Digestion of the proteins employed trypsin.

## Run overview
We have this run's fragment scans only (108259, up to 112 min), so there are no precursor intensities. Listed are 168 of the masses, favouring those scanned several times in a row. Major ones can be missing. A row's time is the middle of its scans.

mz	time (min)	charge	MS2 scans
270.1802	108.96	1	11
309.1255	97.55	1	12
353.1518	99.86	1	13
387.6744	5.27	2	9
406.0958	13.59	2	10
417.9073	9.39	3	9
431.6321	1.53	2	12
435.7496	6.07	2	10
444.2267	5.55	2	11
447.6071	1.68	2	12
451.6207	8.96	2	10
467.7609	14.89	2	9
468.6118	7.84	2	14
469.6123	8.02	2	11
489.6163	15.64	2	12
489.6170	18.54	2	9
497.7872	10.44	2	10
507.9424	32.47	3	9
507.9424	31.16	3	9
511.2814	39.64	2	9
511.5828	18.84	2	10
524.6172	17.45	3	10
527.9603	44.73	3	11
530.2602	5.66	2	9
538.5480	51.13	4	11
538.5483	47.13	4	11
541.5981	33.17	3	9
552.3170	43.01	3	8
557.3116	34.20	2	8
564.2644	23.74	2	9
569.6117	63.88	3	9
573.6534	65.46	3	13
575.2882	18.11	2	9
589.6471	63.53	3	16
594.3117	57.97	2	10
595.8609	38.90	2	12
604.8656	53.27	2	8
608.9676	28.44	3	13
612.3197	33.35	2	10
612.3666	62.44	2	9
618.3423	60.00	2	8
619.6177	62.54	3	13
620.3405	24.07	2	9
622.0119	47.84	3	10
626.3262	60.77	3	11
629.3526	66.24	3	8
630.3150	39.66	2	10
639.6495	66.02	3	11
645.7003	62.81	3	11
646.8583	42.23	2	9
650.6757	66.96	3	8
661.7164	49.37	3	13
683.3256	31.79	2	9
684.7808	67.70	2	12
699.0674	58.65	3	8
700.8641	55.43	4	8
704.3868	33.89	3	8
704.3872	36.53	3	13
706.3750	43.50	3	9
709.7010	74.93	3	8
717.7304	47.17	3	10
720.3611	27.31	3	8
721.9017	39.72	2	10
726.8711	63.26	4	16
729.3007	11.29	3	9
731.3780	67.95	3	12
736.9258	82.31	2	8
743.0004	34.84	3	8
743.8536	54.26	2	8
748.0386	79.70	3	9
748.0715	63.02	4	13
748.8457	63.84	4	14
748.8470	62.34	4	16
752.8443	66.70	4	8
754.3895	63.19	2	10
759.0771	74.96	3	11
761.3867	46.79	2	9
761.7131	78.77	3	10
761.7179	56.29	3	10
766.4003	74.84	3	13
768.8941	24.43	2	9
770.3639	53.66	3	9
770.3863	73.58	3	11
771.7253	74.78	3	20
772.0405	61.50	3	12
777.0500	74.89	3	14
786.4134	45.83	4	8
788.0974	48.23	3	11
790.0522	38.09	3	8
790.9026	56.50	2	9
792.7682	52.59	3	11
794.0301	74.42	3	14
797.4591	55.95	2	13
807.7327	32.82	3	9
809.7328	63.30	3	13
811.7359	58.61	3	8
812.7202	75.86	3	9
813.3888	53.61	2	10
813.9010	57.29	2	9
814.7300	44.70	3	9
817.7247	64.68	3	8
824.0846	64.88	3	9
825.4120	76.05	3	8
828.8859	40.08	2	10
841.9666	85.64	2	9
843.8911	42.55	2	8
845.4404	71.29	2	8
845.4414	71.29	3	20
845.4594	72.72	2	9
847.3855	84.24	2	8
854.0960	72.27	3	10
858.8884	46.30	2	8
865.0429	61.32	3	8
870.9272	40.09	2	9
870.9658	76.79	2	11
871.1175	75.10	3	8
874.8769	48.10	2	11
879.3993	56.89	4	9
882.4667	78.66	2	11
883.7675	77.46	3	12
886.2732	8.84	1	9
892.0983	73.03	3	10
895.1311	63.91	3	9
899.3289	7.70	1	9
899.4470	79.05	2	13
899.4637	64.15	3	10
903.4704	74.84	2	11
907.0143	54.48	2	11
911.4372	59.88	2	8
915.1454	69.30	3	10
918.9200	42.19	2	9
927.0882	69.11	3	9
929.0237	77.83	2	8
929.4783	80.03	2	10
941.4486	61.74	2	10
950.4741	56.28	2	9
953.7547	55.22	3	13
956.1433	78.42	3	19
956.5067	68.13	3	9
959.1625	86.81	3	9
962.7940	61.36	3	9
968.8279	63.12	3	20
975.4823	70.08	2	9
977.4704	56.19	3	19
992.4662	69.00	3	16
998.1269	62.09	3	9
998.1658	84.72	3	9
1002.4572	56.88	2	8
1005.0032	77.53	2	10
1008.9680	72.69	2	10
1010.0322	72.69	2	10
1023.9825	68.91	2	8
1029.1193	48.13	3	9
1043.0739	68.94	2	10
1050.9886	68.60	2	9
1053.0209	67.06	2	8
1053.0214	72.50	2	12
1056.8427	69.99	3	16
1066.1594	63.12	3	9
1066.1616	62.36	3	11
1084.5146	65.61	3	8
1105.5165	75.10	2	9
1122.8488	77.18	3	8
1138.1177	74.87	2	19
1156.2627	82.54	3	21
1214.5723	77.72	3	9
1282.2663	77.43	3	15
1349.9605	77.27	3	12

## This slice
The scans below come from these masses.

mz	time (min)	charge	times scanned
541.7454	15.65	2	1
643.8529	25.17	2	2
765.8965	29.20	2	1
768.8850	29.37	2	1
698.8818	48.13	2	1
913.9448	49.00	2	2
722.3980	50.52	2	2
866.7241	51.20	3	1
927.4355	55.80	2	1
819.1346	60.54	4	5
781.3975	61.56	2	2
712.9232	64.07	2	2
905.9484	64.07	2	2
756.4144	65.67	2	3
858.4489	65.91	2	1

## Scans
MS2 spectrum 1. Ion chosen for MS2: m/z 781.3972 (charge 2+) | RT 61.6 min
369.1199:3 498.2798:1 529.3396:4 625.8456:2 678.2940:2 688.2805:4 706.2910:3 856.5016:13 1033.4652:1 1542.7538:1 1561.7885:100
Call: C[+39.9949]PAGISHPMVGLLAR
Conf.: toss-up, 40%
Close rivals: something else - toss-up, 60%
Identified fragments:
y5	529.3396
y8	856.5016
y12(2+)	625.8456
b4	369.1199
b7	706.2910
b10	1033.4652
b7-18	688.2805
a7	678.2940
p	1561.7885

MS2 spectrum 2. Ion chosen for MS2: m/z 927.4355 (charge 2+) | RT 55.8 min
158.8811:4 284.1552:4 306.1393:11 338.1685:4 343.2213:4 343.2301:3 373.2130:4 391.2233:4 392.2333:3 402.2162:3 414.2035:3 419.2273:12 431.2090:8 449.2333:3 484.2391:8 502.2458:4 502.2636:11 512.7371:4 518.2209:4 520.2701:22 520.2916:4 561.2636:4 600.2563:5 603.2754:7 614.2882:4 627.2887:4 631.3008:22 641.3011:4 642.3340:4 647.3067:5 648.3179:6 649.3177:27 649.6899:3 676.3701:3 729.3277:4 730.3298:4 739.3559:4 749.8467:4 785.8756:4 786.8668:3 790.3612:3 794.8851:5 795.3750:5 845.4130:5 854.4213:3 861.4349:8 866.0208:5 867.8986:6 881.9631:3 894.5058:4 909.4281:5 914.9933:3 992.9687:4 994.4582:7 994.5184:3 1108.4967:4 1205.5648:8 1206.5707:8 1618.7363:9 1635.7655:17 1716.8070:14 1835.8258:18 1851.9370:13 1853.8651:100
Call: FASLTEPNPSYHGVSFT
Conf.: near certain, 99%
Identified fragments:
y6	647.3067
y9	994.4582
y10	1108.4967
y11	1205.5648
y11(2+)	603.2754
y15	1635.7655
b3	306.1393
b4	419.2273
b5	520.2701
b6	649.3177
b16(2+)	867.8986
y15-17	1618.7363
b5-18	502.2636
b6-18	631.3008
b15-17(2+)	785.8756
b16-18	1716.8070
p	1853.8651
int SLTE	431.2090
int PSYHGV	641.3011
y11 13C	1206.5707

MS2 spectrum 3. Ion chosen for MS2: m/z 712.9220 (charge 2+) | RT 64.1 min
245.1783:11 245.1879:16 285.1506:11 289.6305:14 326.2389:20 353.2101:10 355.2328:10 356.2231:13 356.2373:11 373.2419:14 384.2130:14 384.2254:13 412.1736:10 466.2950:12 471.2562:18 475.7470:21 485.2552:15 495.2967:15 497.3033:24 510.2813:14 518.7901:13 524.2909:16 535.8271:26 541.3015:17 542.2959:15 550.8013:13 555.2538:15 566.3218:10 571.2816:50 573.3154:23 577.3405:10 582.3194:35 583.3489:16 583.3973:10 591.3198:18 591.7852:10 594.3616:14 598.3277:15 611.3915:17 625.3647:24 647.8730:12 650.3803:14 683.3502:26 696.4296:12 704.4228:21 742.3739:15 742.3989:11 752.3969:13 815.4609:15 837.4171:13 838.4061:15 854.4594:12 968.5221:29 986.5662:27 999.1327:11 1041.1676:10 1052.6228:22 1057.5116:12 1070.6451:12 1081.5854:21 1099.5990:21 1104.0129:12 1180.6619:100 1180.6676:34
Call: VILNGLGKDAAQII
Conf.: toss-up, 50%
Close rivals: something else - toss-up, 50%
Identified fragments:
y2	245.1879
y3	373.2419
y8	815.4609
y11	1099.5990
b3	326.2389
b5	497.3033
b11	1052.6228
b12	1180.6676
y3-18	355.2328
y3-17	356.2231
y10-17	968.5221
y11-18	1081.5854
y11-18(2+)	541.3015
y12-17(2+)	598.3277
b7-17	650.3803
b12-17(2+)	582.3194
p-17(2+)	704.4228
int AAQI	384.2254

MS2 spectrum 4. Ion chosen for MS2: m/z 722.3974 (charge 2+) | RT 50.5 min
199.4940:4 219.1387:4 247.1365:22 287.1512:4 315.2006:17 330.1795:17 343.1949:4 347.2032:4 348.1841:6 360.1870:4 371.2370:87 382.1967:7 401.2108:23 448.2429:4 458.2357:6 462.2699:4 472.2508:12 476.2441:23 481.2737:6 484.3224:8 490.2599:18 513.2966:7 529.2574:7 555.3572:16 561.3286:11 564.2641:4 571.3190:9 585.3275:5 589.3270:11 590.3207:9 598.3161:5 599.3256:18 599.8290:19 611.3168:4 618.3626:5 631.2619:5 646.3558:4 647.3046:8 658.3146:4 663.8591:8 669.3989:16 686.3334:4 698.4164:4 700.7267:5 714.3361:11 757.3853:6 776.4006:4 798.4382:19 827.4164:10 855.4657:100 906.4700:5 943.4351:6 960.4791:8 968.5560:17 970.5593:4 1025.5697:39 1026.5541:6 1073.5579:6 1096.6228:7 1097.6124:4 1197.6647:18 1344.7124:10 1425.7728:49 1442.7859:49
Call: VFTAGIGENAIPVR
Conf.: near certain, 99%
Identified fragments:
y3	371.2370
y4	484.3224
y5	555.3572
y6	669.3989
y7	798.4382
y8	855.4657
y9	968.5560
y10	1025.5697
y10(2+)	513.2966
y11	1096.6228
y12	1197.6647
y12(2+)	599.3256
y13	1344.7124
b5	476.2441
b6	589.3270
b7	646.3558
b10	960.4791
b11	1073.5579
y12-18(2+)	590.3207
y13-18(2+)	663.8591
b3-18	330.1795
b4-18	401.2108
b5-18	458.2357
b6-18	571.3190
b8-18	757.3853
b10-17	943.4351
a7	618.3626
int TAGI	343.1949
y12(2+) 13C	599.8290

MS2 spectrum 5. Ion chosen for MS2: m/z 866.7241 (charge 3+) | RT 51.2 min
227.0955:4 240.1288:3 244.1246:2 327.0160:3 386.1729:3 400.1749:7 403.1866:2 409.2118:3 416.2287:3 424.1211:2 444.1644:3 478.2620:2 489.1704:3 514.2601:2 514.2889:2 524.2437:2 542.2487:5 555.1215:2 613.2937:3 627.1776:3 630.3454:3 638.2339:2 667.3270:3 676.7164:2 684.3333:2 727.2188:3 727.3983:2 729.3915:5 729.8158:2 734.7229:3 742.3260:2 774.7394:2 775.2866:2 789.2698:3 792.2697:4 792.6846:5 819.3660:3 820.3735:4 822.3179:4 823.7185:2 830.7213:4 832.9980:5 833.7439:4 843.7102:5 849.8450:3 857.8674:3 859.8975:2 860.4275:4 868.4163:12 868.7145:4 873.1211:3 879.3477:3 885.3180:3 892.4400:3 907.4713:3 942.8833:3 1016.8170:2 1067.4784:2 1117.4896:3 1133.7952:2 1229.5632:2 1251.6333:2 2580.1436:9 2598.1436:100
Call: no peptide assigned

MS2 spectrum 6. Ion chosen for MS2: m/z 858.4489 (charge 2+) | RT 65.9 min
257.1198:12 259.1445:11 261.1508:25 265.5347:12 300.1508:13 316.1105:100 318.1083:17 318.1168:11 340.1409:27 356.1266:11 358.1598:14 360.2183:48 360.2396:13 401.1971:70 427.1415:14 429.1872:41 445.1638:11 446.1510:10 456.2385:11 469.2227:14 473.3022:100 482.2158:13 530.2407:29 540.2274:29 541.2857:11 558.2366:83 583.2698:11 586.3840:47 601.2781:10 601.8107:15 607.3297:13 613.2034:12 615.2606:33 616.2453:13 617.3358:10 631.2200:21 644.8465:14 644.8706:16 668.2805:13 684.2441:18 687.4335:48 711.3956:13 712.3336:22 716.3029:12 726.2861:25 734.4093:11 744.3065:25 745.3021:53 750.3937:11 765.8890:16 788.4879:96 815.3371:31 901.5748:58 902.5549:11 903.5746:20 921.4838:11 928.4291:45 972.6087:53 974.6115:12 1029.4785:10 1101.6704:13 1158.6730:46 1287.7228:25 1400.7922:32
Call: AEDIEGEALTTLVINK
Conf.: near certain, 99%
Identified fragments:
y2	261.1508
y4	473.3022
y5	586.3840
y6	687.4335
y7	788.4879
y8	901.5748
y9	972.6087
y10	1101.6704
y11	1158.6730
y12	1287.7228
y13	1400.7922
b3	316.1105
b5	558.2366
b6	615.2606
b7	744.3065
b8	815.3371
b9	928.4291
b10	1029.4785
b5-18	540.2274
b7-18	726.2861
int EDI	358.1598

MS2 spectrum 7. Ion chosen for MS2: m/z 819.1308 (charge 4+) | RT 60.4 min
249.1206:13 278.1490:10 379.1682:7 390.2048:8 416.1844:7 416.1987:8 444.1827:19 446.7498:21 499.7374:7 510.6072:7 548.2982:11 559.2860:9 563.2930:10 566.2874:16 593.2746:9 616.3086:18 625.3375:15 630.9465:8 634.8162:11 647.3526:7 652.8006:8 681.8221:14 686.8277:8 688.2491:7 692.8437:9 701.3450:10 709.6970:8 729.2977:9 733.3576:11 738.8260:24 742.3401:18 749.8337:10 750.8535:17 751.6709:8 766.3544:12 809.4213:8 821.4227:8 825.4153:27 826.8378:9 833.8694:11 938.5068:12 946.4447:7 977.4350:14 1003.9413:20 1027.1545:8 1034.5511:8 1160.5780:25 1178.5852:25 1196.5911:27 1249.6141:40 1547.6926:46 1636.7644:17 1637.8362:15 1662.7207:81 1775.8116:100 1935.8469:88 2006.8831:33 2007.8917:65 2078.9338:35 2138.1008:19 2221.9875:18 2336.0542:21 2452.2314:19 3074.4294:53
Call: EAGGFLHLINSGAAC[+57.0215]LDANGEAKDENGNAVMK
Conf.: very likely, 90%
Identified fragments:
y2	278.1490
y7	733.3576
y9	977.4350
y13(2+)	681.8221
y14(2+)	738.8260
y15	1547.6926
y16	1662.7207
y17	1775.8116
y18	1935.8469
y19	2006.8831
y19(2+)	1003.9413
y22	2221.9875
y23	2336.0542
b8	825.4153
b9	938.5068
b12	1196.5911
b23(3+)	766.3544
b5-18	444.1827
b10-18	1034.5511
b12-18	1178.5852
b13-18	1249.6141
y19 13C	2007.8917

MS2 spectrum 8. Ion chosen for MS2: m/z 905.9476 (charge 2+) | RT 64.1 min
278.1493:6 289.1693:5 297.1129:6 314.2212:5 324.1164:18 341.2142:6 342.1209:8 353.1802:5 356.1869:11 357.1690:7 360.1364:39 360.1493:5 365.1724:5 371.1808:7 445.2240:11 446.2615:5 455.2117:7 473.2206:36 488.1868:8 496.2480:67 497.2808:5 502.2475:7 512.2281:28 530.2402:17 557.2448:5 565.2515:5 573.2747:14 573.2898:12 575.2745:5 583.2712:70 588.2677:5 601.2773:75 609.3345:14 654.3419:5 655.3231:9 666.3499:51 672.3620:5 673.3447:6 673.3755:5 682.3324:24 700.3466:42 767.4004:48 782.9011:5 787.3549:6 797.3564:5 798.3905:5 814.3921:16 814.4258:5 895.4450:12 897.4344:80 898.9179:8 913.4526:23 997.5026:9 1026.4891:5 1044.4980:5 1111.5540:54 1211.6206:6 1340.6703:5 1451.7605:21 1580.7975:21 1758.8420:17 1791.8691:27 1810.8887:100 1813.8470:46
Call: ETELGAVNVMTGIYTGR
Conf.: near certain, 99%
Identified fragments:
y4	496.2480
y5	609.3345
y6	666.3499
y7	767.4004
y9	997.5026
y10	1111.5540
y14	1451.7605
y15	1580.7975
b3	360.1364
b4	473.2206
b5	530.2402
b6	601.2773
b7	700.3466
b8	814.3921
b9	913.4526
b10	1044.4980
b3-18	342.1209
b4-18	455.2117
b5-18	512.2281
b6-18	583.2712
b7-18	682.3324
b8-17	797.3564
b9-18	895.4450
b10-18	1026.4891
a4	445.2240
a5	502.2475
p-17(2+)	897.4344
p	1810.8887
int LGAV	341.2142

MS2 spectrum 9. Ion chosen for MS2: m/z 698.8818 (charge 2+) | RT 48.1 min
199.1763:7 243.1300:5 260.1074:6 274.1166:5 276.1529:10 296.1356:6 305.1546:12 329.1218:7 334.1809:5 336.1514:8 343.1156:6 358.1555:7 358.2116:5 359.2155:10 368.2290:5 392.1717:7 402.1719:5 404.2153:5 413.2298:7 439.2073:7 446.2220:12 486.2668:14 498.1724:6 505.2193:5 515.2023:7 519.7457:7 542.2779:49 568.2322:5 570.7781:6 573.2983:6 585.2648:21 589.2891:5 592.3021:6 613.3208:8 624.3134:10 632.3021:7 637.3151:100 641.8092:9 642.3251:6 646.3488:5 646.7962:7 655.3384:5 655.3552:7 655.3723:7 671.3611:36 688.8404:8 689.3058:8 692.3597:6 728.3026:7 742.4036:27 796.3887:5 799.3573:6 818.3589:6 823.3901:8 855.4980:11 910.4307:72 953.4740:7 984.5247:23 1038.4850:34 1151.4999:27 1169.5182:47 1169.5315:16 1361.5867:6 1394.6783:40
Call: DALLEIAPKPQTT
Conf.: likely, 80%
Close rivals: something else - long shot, 20%
Identified fragments:
y4	446.2220
y6	671.3611
y7	742.4036
y8	855.4980
y9	984.5247
b4	413.2298
b5	542.2779
b6	655.3723

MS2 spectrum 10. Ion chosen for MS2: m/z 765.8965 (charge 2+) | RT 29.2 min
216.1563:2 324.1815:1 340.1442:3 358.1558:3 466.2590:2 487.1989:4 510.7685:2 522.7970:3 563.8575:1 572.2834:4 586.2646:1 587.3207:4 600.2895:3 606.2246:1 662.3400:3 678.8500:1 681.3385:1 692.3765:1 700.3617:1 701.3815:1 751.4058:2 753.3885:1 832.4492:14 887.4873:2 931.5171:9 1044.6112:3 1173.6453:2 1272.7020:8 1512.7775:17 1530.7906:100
Call: EEVEIVGIKEETR
Conf.: near certain, 99%
Identified fragments:
y5	662.3400
y7	832.4492
y8	931.5171
y8(2+)	466.2590
y9	1044.6112
y9(2+)	522.7970
y10	1173.6453
y10(2+)	587.3207
y11	1272.7020
y12(2+)	701.3815
b3	358.1558
b4	487.1989
b5	600.2895
b12(2+)	678.8500
y12-18(2+)	692.3765
b3-18	340.1442
b6-18	681.3385
p	1530.7906

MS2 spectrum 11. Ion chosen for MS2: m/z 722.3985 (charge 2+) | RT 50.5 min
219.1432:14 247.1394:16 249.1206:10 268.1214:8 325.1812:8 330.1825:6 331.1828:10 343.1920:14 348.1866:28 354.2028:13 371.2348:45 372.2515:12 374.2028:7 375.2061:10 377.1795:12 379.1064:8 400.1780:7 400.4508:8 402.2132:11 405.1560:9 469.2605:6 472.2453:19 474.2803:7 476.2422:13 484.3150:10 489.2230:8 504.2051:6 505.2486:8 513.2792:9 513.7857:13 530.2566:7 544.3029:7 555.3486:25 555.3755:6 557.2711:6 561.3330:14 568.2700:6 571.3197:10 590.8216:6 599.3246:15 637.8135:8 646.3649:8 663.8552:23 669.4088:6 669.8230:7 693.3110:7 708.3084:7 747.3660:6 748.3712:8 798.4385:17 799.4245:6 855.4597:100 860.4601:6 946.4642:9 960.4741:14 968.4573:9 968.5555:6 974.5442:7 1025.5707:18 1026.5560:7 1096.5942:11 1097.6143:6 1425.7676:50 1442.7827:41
The same precursor as scan 4 and at about the same time. Recurring here: that scan's y4, y5, y6, y7, y8, y9, y10 and y12(2+).
Call: VFTAGIGENAIPVR
Conf.: near certain, 99%
Identified fragments:
y3	371.2348
y4	484.3150
y5	555.3486
y6	669.4088
y7	798.4385
y8	855.4597
y9	968.5555
y10	1025.5707
y10(2+)	513.2792
y11	1096.5942
y12(2+)	599.3246
b2	247.1394
b3	348.1866
b5	476.2422
b7	646.3649
b10	960.4741
y3-17	354.2028
y12-17(2+)	590.8216
y13-18(2+)	663.8552
b3-18	330.1825
b6-18	571.3197
a2	219.1432
int FT	249.1206
int TAGI	343.1920
int FTAG	377.1795

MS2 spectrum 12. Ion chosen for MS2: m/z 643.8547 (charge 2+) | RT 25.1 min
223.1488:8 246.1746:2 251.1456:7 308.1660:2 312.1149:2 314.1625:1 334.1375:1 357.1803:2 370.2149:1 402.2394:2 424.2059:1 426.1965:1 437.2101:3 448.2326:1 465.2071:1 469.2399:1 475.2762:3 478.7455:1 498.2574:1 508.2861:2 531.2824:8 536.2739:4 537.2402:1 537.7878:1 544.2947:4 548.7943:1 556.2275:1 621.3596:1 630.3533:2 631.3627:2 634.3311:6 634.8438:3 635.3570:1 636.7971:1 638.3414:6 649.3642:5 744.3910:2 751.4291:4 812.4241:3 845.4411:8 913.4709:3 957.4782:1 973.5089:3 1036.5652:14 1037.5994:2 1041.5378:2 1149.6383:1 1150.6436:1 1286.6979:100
Call: HIGEVLYTQVK
Conf.: near certain, 99%
Identified fragments:
y2	246.1746
y4	475.2762
y5	638.3414
y6	751.4291
y9	1036.5652
y10	1149.6383
b2	251.1456
b3	308.1660
b4	437.2101
b5	536.2739
b6	649.3642
b7	812.4241
b8	913.4709
b9	1041.5378
b6-18	631.3627
b8-18(2+)	448.2326
a5	508.2861
p-18(2+)	634.8438
p-17(2+)	635.3570
p	1286.6979
y10 13C	1150.6436

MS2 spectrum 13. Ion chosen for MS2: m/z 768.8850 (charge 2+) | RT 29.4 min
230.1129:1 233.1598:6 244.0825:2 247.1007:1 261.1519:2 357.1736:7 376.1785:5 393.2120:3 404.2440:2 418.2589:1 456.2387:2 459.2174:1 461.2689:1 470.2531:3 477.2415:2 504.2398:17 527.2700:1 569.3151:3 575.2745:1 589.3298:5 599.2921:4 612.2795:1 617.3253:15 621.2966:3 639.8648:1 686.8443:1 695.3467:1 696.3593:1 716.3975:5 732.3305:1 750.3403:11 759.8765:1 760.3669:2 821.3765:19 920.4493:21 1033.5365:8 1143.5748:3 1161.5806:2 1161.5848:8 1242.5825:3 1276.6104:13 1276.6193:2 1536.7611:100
Call: FIDQIVAEC[+57.0215]GKEK
Conf.: near certain, 99%
Identified fragments:
y3	404.2440
y4	461.2689
y5	621.2966
y6	750.3403
y7	821.3765
y8	920.4493
y9	1033.5365
y10	1161.5848
y11	1276.6193
y12(2+)	695.3467
b3	376.1785
b4	504.2398
b5	617.3253
b6	716.3975
y6-18	732.3305
y10-18	1143.5748
b12-18(2+)	686.8443
a2	233.1598
a5	589.3298
p-18(2+)	759.8765
p-17(2+)	760.3669
p	1536.7611
int IDQ	357.1736
int DQIV	456.2387

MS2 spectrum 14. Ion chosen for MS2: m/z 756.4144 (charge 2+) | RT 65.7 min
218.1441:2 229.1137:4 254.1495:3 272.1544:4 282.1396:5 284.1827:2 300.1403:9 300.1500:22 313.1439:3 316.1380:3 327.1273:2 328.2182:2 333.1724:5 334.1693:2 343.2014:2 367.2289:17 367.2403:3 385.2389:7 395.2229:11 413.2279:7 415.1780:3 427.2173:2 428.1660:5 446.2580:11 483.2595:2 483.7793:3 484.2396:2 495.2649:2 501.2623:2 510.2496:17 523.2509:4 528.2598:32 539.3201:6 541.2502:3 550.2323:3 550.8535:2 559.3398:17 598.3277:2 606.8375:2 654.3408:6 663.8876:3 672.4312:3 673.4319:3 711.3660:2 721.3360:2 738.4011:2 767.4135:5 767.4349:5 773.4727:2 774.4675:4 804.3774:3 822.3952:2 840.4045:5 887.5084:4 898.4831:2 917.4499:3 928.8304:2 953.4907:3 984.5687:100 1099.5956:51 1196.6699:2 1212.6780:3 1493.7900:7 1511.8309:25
Call: EGLIDPNTIIIDAK
Conf.: near certain, 99%
Identified fragments:
y3	333.1724
y4	446.2580
y5	559.3398
y6	672.4312
y7	773.4727
y8	887.5084
y9	984.5687
y10	1099.5956
y11	1212.6780
y11(2+)	606.8375
b3	300.1500
b5	528.2598
b8	840.4045
b9	953.4907
y9-18(2+)	483.7793
y11-17(2+)	598.3277
b3-18	282.1396
b4-18	395.2229
b5-18	510.2496
b7-18	721.3360
b8-18	822.3952
a3	272.1544
p	1511.8309
int DPN	327.1273
int TII	328.2182

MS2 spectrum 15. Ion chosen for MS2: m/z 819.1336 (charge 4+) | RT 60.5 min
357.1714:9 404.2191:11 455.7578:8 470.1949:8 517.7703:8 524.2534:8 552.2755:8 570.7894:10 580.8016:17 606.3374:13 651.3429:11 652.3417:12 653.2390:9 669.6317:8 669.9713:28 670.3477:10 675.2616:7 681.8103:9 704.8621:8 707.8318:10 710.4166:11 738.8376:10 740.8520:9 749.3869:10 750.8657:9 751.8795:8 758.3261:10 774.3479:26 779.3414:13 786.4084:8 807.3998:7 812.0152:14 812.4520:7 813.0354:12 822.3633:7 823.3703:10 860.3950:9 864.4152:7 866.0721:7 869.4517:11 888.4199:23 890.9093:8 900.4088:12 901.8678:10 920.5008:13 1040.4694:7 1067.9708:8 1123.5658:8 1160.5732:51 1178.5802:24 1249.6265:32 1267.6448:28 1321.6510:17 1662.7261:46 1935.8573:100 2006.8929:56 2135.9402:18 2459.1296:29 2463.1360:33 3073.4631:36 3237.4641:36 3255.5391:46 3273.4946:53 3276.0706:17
Same precursor as scan 7 and at about the same time. The peaks in common include scan 7's y13(2+), y14(2+), y16, y18 and y19.
Call: EAGGFLHLINSGAAC[+57.0215]LDANGEAKDENGNAVMK
Conf.: very likely, 90%
Identified fragments:
y13(2+)	681.8103
y14(2+)	738.8376
y15(2+)	774.3479
y16	1662.7261
y17(2+)	888.4199
y18	1935.8573
y19	2006.8929
y19(3+)	669.6317
y21(2+)	1067.9708
y23(3+)	779.3414
y26(3+)	900.4088
y30	3073.4631
b13	1267.6448
y16-17(2+)	823.3703
b8-18	807.3998
b9-18	920.5008
b10-18(2+)	517.7703
b12-18	1178.5802
b13-18	1249.6265
b14-17	1321.6510
b15-18(2+)	740.8520
b18-17(2+)	890.9093
b21-18(2+)	1040.4694
p	3273.4946

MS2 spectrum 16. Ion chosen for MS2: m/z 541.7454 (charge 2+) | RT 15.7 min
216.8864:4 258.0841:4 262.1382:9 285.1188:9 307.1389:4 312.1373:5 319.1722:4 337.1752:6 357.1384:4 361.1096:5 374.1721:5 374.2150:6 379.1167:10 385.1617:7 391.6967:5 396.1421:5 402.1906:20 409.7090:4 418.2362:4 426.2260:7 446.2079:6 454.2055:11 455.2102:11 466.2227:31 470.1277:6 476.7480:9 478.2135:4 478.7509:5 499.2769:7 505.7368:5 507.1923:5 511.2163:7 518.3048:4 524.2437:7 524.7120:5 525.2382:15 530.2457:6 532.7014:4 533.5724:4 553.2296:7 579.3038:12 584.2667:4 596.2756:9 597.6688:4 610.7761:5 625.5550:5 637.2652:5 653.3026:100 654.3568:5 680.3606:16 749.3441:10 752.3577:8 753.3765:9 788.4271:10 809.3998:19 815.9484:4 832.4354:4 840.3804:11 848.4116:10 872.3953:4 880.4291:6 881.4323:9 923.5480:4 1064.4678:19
Call: SDAGVGAAFC[+57.0215]K
Conf.: near certain, 99%
Identified fragments:
y2	307.1389
y3	454.2055
y4	525.2382
y5	596.2756
y6	653.3026
y7	752.3577
y8	809.3998
y9	880.4291

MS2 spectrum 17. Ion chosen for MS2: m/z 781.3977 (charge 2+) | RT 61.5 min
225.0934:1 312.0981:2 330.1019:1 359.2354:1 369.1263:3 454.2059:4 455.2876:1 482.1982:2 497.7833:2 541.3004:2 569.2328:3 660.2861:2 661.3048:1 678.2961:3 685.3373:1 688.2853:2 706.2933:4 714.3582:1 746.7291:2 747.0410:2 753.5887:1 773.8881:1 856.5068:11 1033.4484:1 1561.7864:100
Call: C[+39.9949]PAGISHPMVGLLAR
Conf.: likely, 70%
Close rivals: something else - long shot, 30%
Identified fragments:
y3	359.2354
y8	856.5068
b3	312.0981
b4	369.1263
b5	482.1982
b6	569.2328
b7	706.2933
b10	1033.4484
y4-17	455.2876
b7-18	688.2853
b14-18(2+)	685.3373
a5	454.2059
a7	678.2961
p	1561.7864

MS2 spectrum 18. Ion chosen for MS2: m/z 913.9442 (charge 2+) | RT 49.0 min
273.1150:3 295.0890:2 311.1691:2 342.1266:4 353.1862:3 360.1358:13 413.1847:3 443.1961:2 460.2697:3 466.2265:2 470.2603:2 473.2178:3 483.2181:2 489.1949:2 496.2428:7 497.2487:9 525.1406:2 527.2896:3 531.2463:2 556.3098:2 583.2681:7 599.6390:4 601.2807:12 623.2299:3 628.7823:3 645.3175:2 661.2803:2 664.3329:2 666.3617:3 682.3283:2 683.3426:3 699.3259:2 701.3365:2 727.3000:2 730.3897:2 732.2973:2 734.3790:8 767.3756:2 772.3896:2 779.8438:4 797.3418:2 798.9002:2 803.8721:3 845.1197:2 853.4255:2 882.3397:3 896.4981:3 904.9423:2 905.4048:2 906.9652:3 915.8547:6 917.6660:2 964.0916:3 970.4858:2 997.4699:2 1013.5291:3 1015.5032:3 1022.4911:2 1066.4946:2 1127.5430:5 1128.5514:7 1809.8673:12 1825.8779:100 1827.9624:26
Compared with scan 8, this peptide measures about 15.99 Da heavier. Recurring here: scan 8's b3, b4, b6, y4 and y6. Shifted by that mass: scan 8's y10 to 1127.5430.
Call: ETELGAVNVM[+15.9949]TGIYTGR
Conf.: very likely, 90%
Identified fragments:
y4	496.2428
y6	666.3617
y10	1127.5430
y14(2+)	734.3790
y15(2+)	798.9002
b3	360.1358
b4	473.2178
b6	601.2807
b3-18	342.1266
b6-18	583.2681
b7-18	682.3283
p-18(2+)	904.9423

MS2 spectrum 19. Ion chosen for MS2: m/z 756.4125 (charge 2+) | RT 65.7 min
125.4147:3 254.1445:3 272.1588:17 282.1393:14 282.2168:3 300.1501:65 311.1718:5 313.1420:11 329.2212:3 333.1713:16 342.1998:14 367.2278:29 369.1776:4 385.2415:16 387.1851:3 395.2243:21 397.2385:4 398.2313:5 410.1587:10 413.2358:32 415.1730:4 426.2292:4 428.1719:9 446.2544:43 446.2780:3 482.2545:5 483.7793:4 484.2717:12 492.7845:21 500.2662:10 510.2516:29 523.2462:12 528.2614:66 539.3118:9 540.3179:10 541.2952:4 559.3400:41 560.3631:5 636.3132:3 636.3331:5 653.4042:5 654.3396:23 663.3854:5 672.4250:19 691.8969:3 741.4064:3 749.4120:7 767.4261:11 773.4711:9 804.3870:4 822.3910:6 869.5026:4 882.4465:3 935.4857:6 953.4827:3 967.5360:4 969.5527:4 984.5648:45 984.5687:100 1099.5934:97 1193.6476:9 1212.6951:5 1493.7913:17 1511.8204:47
Same precursor as scan 14 and at about the same time. Shared peaks include that scan's y3, y4, y5, y6, y7, y9, y10 and y11.
Call: EGLIDPNTIIIDAK
Conf.: near certain, 99%
Identified fragments:
y3	333.1713
y4	446.2544
y5	559.3400
y6	672.4250
y7	773.4711
y9	984.5687
y9(2+)	492.7845
y10	1099.5934
y11	1212.6951
y12(2+)	663.3854
y13(2+)	691.8969
b3	300.1501
b4	413.2358
b5	528.2614
b9	953.4827
y8-18	869.5026
y9-17	967.5360
y9-18(2+)	483.7793
y9-17(2+)	484.2717
y10-18(2+)	541.2952
b3-18	282.1393
b4-18	395.2243
b5-18	510.2516
b8-18	822.3910
b9-18	935.4857
a3	272.1588
a4	385.2415
a5	500.2662
p	1511.8204
int LID	342.1998
int PNTI	426.2292
int DPNT	428.1719
int PNTII	539.3118

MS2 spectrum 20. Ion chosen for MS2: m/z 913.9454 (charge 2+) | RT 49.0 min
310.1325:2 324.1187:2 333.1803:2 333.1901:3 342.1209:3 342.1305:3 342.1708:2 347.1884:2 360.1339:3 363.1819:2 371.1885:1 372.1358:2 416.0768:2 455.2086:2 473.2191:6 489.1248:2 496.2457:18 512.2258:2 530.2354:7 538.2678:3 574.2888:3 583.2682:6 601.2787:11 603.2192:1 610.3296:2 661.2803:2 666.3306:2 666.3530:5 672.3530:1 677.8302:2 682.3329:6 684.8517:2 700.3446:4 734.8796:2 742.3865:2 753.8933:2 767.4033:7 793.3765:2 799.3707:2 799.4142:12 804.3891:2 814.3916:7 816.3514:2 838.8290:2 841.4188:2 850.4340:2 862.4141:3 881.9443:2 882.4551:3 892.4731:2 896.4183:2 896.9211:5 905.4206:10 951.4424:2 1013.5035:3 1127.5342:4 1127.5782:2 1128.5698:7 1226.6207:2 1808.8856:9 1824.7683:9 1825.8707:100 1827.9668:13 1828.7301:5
The same precursor as scan 18 and at about the same time. The peaks in common include that scan's b3, b4, b6, y4, y6 and y10.
Call: ETELGAVNVM[+15.9949]TGIYTGR
Conf.: near certain, 99%
Identified fragments:
y3	333.1901
y4	496.2457
y6	666.3530
y7	767.4033
y9	1013.5035
y10	1127.5342
y11	1226.6207
y13(2+)	677.8302
b3	360.1339
b4	473.2191
b5	530.2354
b6	601.2787
b7	700.3446
b8	814.3916
y8-64	850.4340
b3-18	342.1305
b4-18	455.2086
b5-18	512.2258
b6-18	583.2682
b7-18	682.3329
b9-17	896.4183
a7	672.3530
p-64(2+)	881.9443
p-17(2+)	905.4206
int ELGA	371.1885

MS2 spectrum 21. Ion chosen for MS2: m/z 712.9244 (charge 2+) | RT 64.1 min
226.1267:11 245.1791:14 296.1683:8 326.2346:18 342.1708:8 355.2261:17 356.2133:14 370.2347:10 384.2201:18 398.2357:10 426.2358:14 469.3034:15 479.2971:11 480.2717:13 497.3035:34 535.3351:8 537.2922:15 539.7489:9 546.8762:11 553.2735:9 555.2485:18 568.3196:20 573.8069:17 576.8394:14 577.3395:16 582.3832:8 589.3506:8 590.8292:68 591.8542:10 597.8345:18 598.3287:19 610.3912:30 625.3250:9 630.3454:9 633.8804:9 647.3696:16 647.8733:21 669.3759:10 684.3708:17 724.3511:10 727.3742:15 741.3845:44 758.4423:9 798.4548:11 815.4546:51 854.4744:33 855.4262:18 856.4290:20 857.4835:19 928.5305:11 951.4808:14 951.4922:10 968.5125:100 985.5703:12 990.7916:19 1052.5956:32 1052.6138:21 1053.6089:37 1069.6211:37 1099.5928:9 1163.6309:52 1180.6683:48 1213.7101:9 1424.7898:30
Call: VILNGLGKDAAQII
Conf.: near certain, 99%
Identified fragments:
y6	630.3454
y7	758.4423
y8	815.4546
y9	928.5305
y10	985.5703
y11	1099.5928
b5	497.3035
b6	610.3912
b11	1052.6138
b12	1180.6683
b12(2+)	590.8292
b13(2+)	647.3696
y3-17	356.2133
y12-18(2+)	597.8345
y12-17(2+)	598.3287
b5-18	479.2971
b5-17	480.2717
b12-17	1163.6309
int AAQI	384.2201
int ILNG	398.2357
b13(2+) 13C	647.8733

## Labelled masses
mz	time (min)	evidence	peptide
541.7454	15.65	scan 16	SDAGVGAAFC[+57.0215]K
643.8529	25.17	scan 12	HIGEVLYTQVK
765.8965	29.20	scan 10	EEVEIVGIKEETR
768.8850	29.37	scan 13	FIDQIVAEC[+57.0215]GKEK
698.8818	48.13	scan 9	DALLEIAPKPQTT (uncertain)
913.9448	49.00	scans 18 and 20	ETELGAVNVM[+15.9949]TGIYTGR
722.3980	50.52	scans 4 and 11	VFTAGIGENAIPVR
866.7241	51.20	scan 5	unknown
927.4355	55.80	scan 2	FASLTEPNPSYHGVSFT
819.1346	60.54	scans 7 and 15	EAGGFLHLINSGAAC[+57.0215]LDANGEAKDENGNAVMK
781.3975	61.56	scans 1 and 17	C[+39.9949]PAGISHPMVGLLAR (uncertain)
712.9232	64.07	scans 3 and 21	VILNGLGKDAAQII
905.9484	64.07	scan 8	ETELGAVNVMTGIYTGR
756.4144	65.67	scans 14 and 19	EGLIDPNTIIIDAK
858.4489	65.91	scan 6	AEDIEGEALTTLVINK